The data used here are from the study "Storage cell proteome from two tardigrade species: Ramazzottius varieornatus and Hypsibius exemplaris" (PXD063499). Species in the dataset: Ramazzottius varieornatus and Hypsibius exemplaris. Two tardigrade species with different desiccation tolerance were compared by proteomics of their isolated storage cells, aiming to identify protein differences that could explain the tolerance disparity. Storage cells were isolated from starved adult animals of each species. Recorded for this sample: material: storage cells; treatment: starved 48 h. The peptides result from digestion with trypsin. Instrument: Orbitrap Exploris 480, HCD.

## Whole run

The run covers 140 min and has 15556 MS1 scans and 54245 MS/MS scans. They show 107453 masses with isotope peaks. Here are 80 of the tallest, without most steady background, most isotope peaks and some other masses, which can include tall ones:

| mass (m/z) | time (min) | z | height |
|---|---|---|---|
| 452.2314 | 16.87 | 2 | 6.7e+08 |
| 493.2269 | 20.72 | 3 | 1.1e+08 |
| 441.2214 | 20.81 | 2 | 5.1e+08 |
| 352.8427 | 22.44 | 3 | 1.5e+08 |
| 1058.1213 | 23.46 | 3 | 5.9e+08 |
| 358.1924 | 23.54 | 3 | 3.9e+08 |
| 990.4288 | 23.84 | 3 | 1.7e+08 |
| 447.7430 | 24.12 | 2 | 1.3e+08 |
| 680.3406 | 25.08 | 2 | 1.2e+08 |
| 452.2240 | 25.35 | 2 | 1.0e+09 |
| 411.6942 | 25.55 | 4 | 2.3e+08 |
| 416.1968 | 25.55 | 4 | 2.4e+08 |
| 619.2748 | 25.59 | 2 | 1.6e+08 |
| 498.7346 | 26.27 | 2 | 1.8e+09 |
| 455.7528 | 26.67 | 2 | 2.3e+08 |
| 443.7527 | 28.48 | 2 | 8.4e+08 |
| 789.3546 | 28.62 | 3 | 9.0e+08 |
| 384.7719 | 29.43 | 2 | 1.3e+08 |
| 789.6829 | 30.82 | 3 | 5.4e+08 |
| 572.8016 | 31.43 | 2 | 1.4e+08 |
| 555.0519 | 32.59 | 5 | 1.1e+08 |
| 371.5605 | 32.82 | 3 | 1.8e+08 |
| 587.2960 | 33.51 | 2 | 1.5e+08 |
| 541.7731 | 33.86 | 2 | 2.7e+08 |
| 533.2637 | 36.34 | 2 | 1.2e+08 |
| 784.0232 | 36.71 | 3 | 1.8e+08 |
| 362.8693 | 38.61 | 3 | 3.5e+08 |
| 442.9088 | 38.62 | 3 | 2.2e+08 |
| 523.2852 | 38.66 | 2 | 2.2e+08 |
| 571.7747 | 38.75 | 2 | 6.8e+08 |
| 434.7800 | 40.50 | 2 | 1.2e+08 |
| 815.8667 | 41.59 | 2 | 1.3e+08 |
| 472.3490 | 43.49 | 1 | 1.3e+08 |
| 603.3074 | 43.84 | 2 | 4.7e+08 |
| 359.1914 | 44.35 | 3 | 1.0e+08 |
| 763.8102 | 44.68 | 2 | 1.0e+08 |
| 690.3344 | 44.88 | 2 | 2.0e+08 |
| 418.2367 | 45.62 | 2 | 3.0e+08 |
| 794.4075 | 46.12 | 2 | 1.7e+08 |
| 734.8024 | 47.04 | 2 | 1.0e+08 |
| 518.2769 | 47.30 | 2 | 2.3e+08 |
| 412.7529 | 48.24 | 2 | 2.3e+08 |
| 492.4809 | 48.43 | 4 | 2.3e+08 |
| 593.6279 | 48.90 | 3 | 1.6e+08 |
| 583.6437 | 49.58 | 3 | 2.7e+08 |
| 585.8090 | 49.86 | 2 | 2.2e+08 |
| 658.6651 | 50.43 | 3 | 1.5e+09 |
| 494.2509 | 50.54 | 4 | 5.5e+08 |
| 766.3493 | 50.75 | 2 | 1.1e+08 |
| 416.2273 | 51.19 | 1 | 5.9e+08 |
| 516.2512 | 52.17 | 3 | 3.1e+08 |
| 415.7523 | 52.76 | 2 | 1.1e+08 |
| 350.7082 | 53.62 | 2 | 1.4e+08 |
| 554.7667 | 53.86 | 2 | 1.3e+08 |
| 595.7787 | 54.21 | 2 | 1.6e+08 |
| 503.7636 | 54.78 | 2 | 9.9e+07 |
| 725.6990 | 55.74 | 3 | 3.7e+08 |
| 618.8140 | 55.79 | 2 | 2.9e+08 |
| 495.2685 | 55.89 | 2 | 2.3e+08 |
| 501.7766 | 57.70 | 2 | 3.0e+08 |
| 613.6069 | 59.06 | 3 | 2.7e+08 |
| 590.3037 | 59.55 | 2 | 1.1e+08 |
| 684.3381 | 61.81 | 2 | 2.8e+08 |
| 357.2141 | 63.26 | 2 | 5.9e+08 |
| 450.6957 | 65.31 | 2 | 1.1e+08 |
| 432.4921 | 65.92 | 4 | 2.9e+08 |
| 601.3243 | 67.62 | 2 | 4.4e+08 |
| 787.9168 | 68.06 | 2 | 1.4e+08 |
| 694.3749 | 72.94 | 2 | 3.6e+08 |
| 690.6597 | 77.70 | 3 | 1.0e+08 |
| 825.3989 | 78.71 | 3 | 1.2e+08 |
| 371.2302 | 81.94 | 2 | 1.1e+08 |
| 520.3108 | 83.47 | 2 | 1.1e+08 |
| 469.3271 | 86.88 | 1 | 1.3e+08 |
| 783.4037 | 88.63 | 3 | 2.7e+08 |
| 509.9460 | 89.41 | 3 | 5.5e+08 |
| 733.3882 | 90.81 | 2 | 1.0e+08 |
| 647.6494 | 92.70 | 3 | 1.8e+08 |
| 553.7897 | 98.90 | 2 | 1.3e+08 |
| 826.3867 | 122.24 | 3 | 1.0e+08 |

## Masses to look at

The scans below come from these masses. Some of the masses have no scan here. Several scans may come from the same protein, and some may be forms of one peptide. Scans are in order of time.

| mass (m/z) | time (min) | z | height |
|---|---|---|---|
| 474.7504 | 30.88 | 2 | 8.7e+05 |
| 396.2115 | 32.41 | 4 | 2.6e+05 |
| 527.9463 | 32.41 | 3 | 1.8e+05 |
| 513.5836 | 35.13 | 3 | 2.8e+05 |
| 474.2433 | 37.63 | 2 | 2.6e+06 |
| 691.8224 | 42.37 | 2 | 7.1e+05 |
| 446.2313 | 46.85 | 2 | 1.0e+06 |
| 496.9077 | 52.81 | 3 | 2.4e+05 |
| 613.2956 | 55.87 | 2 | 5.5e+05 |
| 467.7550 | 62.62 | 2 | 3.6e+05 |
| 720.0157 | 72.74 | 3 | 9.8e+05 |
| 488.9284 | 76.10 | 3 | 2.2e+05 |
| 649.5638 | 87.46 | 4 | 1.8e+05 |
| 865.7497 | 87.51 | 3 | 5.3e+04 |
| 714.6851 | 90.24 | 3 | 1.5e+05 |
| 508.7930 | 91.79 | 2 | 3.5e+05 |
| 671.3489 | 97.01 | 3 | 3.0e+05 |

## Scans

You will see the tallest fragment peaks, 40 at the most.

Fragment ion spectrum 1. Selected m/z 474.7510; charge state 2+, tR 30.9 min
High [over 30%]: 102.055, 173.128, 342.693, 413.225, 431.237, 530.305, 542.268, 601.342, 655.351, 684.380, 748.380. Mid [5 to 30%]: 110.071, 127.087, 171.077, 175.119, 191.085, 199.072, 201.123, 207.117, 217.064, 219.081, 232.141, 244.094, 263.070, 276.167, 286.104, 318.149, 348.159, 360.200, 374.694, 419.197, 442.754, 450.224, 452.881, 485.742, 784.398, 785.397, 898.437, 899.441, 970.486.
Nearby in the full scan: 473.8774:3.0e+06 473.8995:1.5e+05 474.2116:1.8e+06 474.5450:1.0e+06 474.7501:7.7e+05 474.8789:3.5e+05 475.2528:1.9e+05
Assignment: SLM[Oxidation]AVAQGR - 0.99
From: Chorion peroxidase (RvY_08671-1, A0A1D1V6M2)
Assigned peaks:
173.128  a2+
175.119  y1+
191.085  int(M[Oxidation]A-CO)
201.123  b2+
219.081  int(M[Oxidation]A)
232.141  y2+
318.149  int(M[Oxidation]AV)
342.693  y7-CH4SO++
348.159  b3+
360.200  y3+
374.694  y7++
419.197  b4+
431.237  y4+
442.754  prec-CH4SO++
530.305  y5+
601.342  y6+
684.380  y7-CH4SO+
748.380  y7+
Another precursor seems to contribute: M[Oxidation]DSTANELEHTR (3+), giving b2+ 263.070, y2+ 276.167, y3+ 413.225, y4+ 542.268, y5+ 655.351, y6+ 784.398, y7+ 898.437

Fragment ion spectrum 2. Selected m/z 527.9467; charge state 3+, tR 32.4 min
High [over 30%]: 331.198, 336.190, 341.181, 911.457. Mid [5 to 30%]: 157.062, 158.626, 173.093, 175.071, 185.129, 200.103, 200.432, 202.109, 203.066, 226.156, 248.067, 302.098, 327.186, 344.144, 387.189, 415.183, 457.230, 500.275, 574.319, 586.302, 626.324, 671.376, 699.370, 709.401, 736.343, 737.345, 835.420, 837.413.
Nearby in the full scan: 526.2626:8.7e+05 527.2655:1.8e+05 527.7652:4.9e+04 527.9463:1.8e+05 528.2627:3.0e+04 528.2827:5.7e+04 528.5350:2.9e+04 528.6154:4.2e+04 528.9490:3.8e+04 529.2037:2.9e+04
Assignment: SDVQRIPDPKDPSK - 0.90
From: Chorion peroxidase (RvY_08671-1, A0A1D1V6M2)
Assigned peaks:
175.071  a2+
203.066  b2+
226.156  int(PK)
327.186  y6-H2O++
331.198  y3+
336.190  y6++
341.181  int(DPK)
574.319  y5+
586.302  b5+
626.324  b11++
671.376  y6+
699.370  b6+
911.457  b8+

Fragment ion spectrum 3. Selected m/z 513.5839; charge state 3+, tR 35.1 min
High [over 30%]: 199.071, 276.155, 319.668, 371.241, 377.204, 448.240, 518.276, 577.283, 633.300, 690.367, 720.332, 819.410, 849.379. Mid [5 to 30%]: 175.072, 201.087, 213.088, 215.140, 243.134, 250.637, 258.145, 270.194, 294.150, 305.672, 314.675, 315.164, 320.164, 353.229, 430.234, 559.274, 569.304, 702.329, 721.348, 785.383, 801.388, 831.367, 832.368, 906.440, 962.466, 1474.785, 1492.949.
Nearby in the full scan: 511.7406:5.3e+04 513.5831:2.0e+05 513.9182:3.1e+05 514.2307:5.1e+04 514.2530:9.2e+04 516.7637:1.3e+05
Assignment: RLTM[Oxidation]DSELEATEK - 0.99
From: Chorion peroxidase (RvY_08671-1, A0A1D1V6M2)
Assigned peaks:
201.087  int(EA)
215.140  int(LT)
243.134  int(EL)
250.637  b4-H2O++
258.145  y2-H2O+
270.194  b2+
276.155  y2+
353.229  b3-H2O+
371.241  b3+
377.204  y3+
430.234  y4-H2O+
448.240  y4+
518.276  b4+
559.274  y5-H2O+
569.304  b5-CH4SO+
577.283  y5+
633.300  b5+
690.367  y6+
702.329  b6-H2O+
720.332  b6+
785.383  b7-CH4SO+
819.410  y7+
831.367  b7-H2O+
849.379  b7+
906.440  y8+
962.466  b8+

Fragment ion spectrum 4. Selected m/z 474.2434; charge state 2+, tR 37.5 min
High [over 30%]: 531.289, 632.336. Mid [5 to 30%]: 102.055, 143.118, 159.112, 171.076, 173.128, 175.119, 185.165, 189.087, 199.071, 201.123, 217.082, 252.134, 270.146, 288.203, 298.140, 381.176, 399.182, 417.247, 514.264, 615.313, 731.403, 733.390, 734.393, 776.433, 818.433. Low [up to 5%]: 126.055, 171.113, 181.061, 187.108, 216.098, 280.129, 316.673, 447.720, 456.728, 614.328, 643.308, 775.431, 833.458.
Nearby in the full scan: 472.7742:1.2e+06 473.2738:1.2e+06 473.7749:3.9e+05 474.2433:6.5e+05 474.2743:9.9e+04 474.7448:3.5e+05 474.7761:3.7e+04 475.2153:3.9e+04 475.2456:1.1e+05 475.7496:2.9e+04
Assignment: ESVTNELR - 0.99
From: Chorion peroxidase (RvY_08671-1, A0A1D1V6M2)
Assigned peaks:
102.055  a1+
159.112  int(SV-CO)
173.128  int(VT-CO)
175.119  y1+
187.108  int(SV)
189.087  a2+
199.071  b2-H2O+
201.123  int(VT)
216.098  int(TN)
217.082  b2+
288.203  y2+
298.140  b3-H2O+
316.673  y5++
417.247  y3+
514.264  y4-NH3+
531.289  y4+
614.328  y5-H2O+
615.313  y5-NH3+
632.336  y5+
731.403  y6+
818.433  y7+

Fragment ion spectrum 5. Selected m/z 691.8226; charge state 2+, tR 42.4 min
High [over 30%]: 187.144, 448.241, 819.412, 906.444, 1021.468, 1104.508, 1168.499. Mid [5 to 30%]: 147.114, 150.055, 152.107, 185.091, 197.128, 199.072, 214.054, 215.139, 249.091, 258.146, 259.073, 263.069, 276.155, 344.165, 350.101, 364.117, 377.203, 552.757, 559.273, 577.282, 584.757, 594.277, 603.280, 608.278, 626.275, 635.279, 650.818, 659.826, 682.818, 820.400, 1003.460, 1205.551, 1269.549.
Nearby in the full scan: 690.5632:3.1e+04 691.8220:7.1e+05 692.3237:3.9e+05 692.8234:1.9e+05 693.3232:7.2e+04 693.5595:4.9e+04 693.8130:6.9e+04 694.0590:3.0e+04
Compared with scan 3, this peptide measures about 156.10 Da lighter. Shared peaks include scan 3's y2+, y3+, y4+, y5+, y7+ and y8+. Moved by the same mass: scan 3's b3+ to 215.139 (b2+ here).
Assignment: LTM[Oxidation]DSELEATEK - 0.99
From: Chorion peroxidase (RvY_08671-1, A0A1D1V6M2)
Assigned peaks:
147.114  y1+
187.144  a2+
197.128  b2-H2O+
215.139  b2+
249.091  int(TM[Oxidation])
258.146  y2-H2O+
263.069  int(M[Oxidation]D)
276.155  y2+
344.165  b3-H2O+
350.101  int(M[Oxidation]DS)
364.117  int(TM[Oxidation]D)
377.203  y3+
448.241  y4+
552.757  y10-CH4SO++
559.273  y5-H2O+
577.282  y5+
584.757  y10++
603.280  y11-CH4SO++
626.275  y11-H2O++
635.279  y11++
659.826  prec-CH4SO++
682.818  prec-H2O++
819.412  y7+
906.444  y8+
1003.460  y9-H2O+
1021.468  y9+
1104.508  y10-CH4SO+
1168.499  y10+
1205.551  y11-CH4SO+
1269.549  y11+

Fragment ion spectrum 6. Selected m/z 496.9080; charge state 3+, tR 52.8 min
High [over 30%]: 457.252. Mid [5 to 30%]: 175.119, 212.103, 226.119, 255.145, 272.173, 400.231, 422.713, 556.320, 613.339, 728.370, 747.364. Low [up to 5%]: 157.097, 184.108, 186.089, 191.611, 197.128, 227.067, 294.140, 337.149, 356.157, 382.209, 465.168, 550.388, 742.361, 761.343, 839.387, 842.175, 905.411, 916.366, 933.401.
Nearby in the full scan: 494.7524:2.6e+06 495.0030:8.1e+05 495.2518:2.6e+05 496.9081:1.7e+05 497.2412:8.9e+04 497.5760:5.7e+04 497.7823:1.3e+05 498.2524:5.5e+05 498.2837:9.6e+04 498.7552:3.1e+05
Assignment: LGPNSYEDGVGQPR - 0.99
From: Chorion peroxidase (RvY_08671-1, A0A1D1V6M2)
Assigned peaks:
157.097  int(GV)
175.119  y1+
184.108  int(PN-CO)
186.089  int(GQ)
212.103  int(PN)
226.119  int(QP)
255.145  y2-NH3+
272.173  y2+
356.157  int(GPNS)
382.209  b4+
400.231  y3+
457.252  y4+
556.320  y5+
613.339  y6+
728.370  y7+
761.343  b7+
916.366  b9-NH3+
933.401  b9+

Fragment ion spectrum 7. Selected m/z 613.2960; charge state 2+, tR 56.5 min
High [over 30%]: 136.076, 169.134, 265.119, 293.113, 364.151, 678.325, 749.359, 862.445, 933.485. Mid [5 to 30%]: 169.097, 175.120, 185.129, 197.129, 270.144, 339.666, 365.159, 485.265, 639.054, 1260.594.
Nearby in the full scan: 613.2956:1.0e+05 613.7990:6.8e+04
Assignment: YEALAPENYR - 0.99
From: Arf-GAP domain-containing protein (RvY_10660, A0A1D1VDJ2)
Assigned peaks:
136.076  imm Y
169.097  int(AP)
175.120  y1+
185.129  int(AL)
265.119  a2+
293.113  b2+
339.666  y5++
364.151  b3+
678.325  y5+
749.359  y6+
862.445  y7+
933.485  y8+

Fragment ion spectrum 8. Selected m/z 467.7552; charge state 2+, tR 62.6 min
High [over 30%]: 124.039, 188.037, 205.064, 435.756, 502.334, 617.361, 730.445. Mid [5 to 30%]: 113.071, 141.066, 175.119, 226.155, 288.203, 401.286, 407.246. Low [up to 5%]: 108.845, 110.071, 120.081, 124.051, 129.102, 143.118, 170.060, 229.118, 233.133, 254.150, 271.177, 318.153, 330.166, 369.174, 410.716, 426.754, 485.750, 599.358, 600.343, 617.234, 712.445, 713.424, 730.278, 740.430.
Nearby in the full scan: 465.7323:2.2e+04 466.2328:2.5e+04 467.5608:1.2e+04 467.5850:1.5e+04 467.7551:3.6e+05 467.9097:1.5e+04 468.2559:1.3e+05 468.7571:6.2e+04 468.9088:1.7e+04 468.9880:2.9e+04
Assignment: GM[Oxidation]IDTLLR - 0.99
From: Chorion peroxidase (RvY_08671-1, A0A1D1V6M2)
Assigned peaks:
141.066  b2-CH4SO+
175.119  y1+
205.064  b2+
229.118  int(ID)
254.150  b3-CH4SO+
271.177  y2-NH3+
288.203  y2+
330.166  int(IDT)
369.174  b4-CH4SO+
401.286  y3+
435.756  prec-CH4SO++
502.334  y4+
617.361  y5+
713.424  y6-NH3+
730.445  y6+

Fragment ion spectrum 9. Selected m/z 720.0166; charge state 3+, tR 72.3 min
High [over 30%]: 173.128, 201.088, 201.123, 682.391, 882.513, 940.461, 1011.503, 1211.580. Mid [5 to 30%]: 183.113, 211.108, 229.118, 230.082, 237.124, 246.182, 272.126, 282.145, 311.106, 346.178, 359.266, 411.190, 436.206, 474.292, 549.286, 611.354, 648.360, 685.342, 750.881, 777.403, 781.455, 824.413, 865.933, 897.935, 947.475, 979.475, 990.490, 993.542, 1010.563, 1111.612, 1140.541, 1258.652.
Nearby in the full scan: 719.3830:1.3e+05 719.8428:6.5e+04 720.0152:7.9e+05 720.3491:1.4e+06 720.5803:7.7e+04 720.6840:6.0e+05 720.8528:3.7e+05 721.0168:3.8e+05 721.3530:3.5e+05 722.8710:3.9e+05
Assignment: VTYM[Oxidation]FNQM[Oxidation]TQTVAHDLVK - 0.99
From: Chorion peroxidase (RvY_08671-1, A0A1D1V6M2)
Assigned peaks:
173.128  a2+
183.113  b2-H2O+
201.123  b2+
229.118  int(DL)
246.182  y2+
311.106  int(YM[Oxidation])
346.178  b3-H2O+
359.266  y3+
474.292  y4+
611.354  y5+
682.391  y6+
685.342  y12-NH3++
750.881  y13++
781.455  y7+
824.413  y14++
865.933  y15-CH4SO++
882.513  y8+
897.935  y15++
979.475  y16++
993.542  y9-NH3+
1010.563  y9+
1111.612  y10+
1258.652  y11+

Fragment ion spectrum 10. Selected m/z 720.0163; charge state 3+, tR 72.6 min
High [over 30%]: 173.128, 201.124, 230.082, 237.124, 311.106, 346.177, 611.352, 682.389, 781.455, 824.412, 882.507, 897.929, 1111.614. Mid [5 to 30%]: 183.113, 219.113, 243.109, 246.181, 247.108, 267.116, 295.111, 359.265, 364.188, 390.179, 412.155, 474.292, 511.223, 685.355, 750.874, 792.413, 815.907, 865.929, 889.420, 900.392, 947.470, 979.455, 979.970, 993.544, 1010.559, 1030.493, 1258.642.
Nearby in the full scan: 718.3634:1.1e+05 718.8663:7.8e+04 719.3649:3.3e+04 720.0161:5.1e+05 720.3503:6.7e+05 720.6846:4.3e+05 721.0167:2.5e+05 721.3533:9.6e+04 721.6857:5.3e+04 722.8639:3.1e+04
Same precursor as scan 9 and at about the same time. Shared peaks include scan 9's y8+, y9+, y10+, y11+, y13++, y14++, y15++ and y16++.
Assignment: VTYM[Oxidation]FNQM[Oxidation]TQTVAHDLVK - 0.99
From: Chorion peroxidase (RvY_08671-1, A0A1D1V6M2)
Assigned peaks:
173.128  a2+
183.113  b2-H2O+
201.124  b2+
243.109  int(NQ)
246.181  y2+
267.116  int(M[Oxidation]F-CO)
295.111  int(M[Oxidation]F)
311.106  int(YM[Oxidation])
346.177  b3-H2O+
359.265  y3+
364.188  b3+
390.179  int(FNQ)
412.155  int(TYM[Oxidation])
474.292  y4+
511.223  b4+
611.352  y5+
682.389  y6+
750.874  y13++
781.455  y7+
792.413  y14-CH4SO++
815.907  y14-NH3++
824.412  y14++
865.929  y15-CH4SO++
882.507  y8+
889.420  y15-NH3++
897.929  y15++
900.392  b7+
979.455  y16++
993.544  y9-NH3+
1010.559  y9+
1111.614  y10+
1258.642  y11+

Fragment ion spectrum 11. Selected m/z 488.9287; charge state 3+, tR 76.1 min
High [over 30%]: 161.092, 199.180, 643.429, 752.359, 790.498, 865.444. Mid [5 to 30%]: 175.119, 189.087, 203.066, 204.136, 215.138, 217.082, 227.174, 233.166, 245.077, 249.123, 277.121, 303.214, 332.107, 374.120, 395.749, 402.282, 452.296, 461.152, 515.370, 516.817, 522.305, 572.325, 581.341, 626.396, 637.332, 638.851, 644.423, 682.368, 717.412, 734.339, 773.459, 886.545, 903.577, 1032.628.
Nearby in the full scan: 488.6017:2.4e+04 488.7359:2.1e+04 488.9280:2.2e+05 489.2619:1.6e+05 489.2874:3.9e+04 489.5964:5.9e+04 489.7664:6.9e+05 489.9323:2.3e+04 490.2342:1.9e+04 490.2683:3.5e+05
Assignment: TSDEELFQLVRK - 0.99
From: Chorion peroxidase (RvY_08671-1, A0A1D1V6M2)
Assigned peaks:
161.092  a2+
189.087  b2+
203.066  int(SD)
217.082  int(DE-CO)
245.077  int(DE)
303.214  y2+
374.120  int(DEE)
395.749  y6++
402.282  y3+
452.296  y7++
461.152  int(SDEE)
515.370  y4+
516.817  y8++
572.325  y9-H2O++
581.341  y9++
626.396  y5-NH3+
638.851  y10++
643.429  y5+
682.368  y11++
773.459  y6-NH3+
790.498  y6+
886.545  y7-NH3+
903.577  y7+
1032.628  y8+

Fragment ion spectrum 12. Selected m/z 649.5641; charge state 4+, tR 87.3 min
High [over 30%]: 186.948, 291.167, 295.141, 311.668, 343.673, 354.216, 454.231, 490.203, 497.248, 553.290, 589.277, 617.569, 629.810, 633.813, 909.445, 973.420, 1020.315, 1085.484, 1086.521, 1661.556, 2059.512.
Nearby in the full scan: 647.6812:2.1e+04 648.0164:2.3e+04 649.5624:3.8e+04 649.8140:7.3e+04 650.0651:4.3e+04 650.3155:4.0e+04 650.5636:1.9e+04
Assignment: M[Oxidation]ADRVPLNSVSHWLDASM[Oxidation]VYGSK - 0.90
From: Chorion peroxidase (RvY_08671-1, A0A1D1V6M2)
Assigned peaks:
291.167  y3+
295.141  b5++
343.673  b6++
454.231  y4+
490.203  b4+
553.290  y5+
589.277  b5+
973.420  y9+
1086.521  y10+

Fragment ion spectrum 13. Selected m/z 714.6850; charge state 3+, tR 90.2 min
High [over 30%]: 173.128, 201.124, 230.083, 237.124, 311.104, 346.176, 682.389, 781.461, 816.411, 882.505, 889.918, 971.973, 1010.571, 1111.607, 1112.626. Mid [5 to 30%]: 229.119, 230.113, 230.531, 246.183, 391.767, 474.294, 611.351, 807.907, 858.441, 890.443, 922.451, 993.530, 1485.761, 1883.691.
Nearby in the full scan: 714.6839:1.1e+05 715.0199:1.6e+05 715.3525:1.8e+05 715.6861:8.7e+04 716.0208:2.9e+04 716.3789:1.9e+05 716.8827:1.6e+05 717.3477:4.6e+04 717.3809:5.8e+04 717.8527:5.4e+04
Against scan 10, this peptide measures about 15.99 Da lighter. The peaks in common include scan 10's y2+, y4+, y5+, y6+, y7+, y8+, y9+ and y10+. Shifted by that mass, divided by the ion's charge: that scan's y14++ to 816.411, y15++ to 889.918.
Assignment: VTYM[Oxidation]FNQMTQTVAHDLVK - 0.98
From: Chorion peroxidase (RvY_08671-1, A0A1D1V6M2)
Assigned peaks:
173.128  a2+
201.124  b2+
229.119  int(DL)
230.113  int(TQ)
246.183  y2+
311.104  int(YM[Oxidation])
346.176  b3-H2O+
474.294  y4+
611.351  y5+
682.389  y6+
781.461  y7+
807.907  y14-NH3++
816.411  y14++
882.505  y8+
889.918  y15++
993.530  y9-NH3+
1010.571  y9+
1111.607  y10+

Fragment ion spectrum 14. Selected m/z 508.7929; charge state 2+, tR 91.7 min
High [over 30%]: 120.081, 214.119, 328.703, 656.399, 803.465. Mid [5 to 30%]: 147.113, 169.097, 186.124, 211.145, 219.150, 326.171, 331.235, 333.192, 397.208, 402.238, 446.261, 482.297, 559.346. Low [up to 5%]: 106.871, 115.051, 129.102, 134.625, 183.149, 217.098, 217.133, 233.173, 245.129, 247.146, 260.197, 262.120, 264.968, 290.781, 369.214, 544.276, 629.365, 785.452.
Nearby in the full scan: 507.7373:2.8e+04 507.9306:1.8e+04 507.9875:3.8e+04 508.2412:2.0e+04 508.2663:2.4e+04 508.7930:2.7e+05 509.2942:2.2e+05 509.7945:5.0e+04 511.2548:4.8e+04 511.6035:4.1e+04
Assignment: GGVFPLDALK - 0.99
From: Chorion peroxidase (RvY_08671-1, A0A1D1V6M2)
Assigned peaks:
115.051  b2+
120.081  imm F
129.102  y1-H2O+
147.113  y1+
183.149  int(PL-CO)
186.124  a3+
211.145  int(PL)
214.119  b3+
217.133  int(FP-CO)
219.150  int(VF-CO)
245.129  int(FP)
247.146  int(VF)
260.197  y2+
326.171  int(PLD)
328.703  y6++
331.235  y3+
397.208  int(PLDA)
402.238  y7++
446.261  y4+
559.346  y5+
656.399  y6+
785.452  y7-H2O+
803.465  y7+

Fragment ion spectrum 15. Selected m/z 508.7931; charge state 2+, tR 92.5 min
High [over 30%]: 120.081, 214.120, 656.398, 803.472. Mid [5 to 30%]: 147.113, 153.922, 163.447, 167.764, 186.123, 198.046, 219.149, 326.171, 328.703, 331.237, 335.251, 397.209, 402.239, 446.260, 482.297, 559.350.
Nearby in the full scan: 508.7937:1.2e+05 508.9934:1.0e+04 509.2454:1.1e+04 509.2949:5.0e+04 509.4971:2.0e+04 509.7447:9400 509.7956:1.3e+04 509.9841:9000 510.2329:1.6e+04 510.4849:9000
Same precursor as scan 14. Recurring here: scan 14's y1+, y3+, y4+, y5+, y6+, y6++, y7+ and y7++.
Assignment: GGVFPLDALK - 0.99
From: Chorion peroxidase (RvY_08671-1, A0A1D1V6M2)
Assigned peaks:
120.081  imm F
147.113  y1+
186.123  a3+
214.120  b3+
326.171  int(PLD)
328.703  y6++
331.237  y3+
397.209  int(PLDA)
402.239  y7++
446.260  y4+
559.350  y5+
656.398  y6+
803.472  y7+

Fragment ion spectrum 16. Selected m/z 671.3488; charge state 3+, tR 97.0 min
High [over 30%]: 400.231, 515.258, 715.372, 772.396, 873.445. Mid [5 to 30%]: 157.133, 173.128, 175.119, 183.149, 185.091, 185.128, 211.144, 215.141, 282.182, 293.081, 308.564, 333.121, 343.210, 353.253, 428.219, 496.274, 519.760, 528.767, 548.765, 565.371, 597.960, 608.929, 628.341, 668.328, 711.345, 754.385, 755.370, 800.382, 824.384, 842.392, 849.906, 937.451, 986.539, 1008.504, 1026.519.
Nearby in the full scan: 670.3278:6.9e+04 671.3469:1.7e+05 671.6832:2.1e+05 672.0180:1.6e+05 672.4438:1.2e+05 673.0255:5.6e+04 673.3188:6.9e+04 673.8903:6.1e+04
Assignment: LAPLGLDGDSSLTGSLDGPAR - 0.99
From: Chorion peroxidase (RvY_08671-1, A0A1D1V6M2)
Assigned peaks:
157.133  a2+
175.119  y1+
183.149  int(PL-CO)
185.128  b2+
211.144  int(PL)
215.141  int(LT)
282.182  b3+
343.210  y3+
400.231  y4+
428.219  y9-H2O++
496.274  int(PLGLD)
515.258  y5+
528.767  y11-NH3++
565.371  b6+
628.341  y6+
715.372  y7+
754.385  y8-H2O+
755.370  y8-NH3+
772.396  y8+
800.382  y17-H2O++
873.445  y9+
1008.504  b11-H2O+
1026.519  b11+

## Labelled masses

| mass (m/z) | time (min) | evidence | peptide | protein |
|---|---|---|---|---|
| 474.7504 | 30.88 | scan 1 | SLM[Oxidation]AVAQGR | Chorion peroxidase (A0A1D1V6M2) |
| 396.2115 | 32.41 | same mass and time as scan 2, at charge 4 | SDVQRIPDPKDPSK | Chorion peroxidase (A0A1D1V6M2) |
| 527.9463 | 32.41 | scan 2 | SDVQRIPDPKDPSK | Chorion peroxidase (A0A1D1V6M2) |
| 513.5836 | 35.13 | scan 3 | RLTM[Oxidation]DSELEATEK | Chorion peroxidase (A0A1D1V6M2) |
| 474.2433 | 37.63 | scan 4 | ESVTNELR | Chorion peroxidase (A0A1D1V6M2) |
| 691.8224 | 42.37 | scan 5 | LTM[Oxidation]DSELEATEK | Chorion peroxidase (A0A1D1V6M2) |
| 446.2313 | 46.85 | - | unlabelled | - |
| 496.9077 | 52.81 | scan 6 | LGPNSYEDGVGQPR | Chorion peroxidase (A0A1D1V6M2) |
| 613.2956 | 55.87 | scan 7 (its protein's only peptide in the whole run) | YEALAPENYR | Arf-GAP domain-containing protein (A0A1D1VDJ2) (rests on one peptide) |
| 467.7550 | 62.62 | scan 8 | GM[Oxidation]IDTLLR | Chorion peroxidase (A0A1D1V6M2) |
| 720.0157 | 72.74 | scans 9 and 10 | VTYM[Oxidation]FNQM[Oxidation]TQTVAHDLVK | Chorion peroxidase (A0A1D1V6M2) |
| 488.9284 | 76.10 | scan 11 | TSDEELFQLVRK | Chorion peroxidase (A0A1D1V6M2) |
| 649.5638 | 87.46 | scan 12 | M[Oxidation]ADRVPLNSVSHWLDASM[Oxidation]VYGSK | Chorion peroxidase (A0A1D1V6M2) |
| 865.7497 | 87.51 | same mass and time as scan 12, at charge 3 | M[Oxidation]ADRVPLNSVSHWLDASM[Oxidation]VYGSK | Chorion peroxidase (A0A1D1V6M2) |
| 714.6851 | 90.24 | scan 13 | VTYM[Oxidation]FNQMTQTVAHDLVK | Chorion peroxidase (A0A1D1V6M2) |
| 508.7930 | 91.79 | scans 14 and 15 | GGVFPLDALK | Chorion peroxidase (A0A1D1V6M2) |
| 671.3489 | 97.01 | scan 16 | LAPLGLDGDSSLTGSLDGPAR | Chorion peroxidase (A0A1D1V6M2) |

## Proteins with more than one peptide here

- Scans 1, 2, 3, 4, 5, 6, 8, 9, 10, 11, 12, 13, 14, 15 and 16: 12 peptides of Chorion peroxidase (RvY_08671-1, A0A1D1V6M2). These scans cover residues 36-69, 296-304, 352-365, 401-432, 486-516, 594-605, 700-707 and 841-850 of its 907 residues.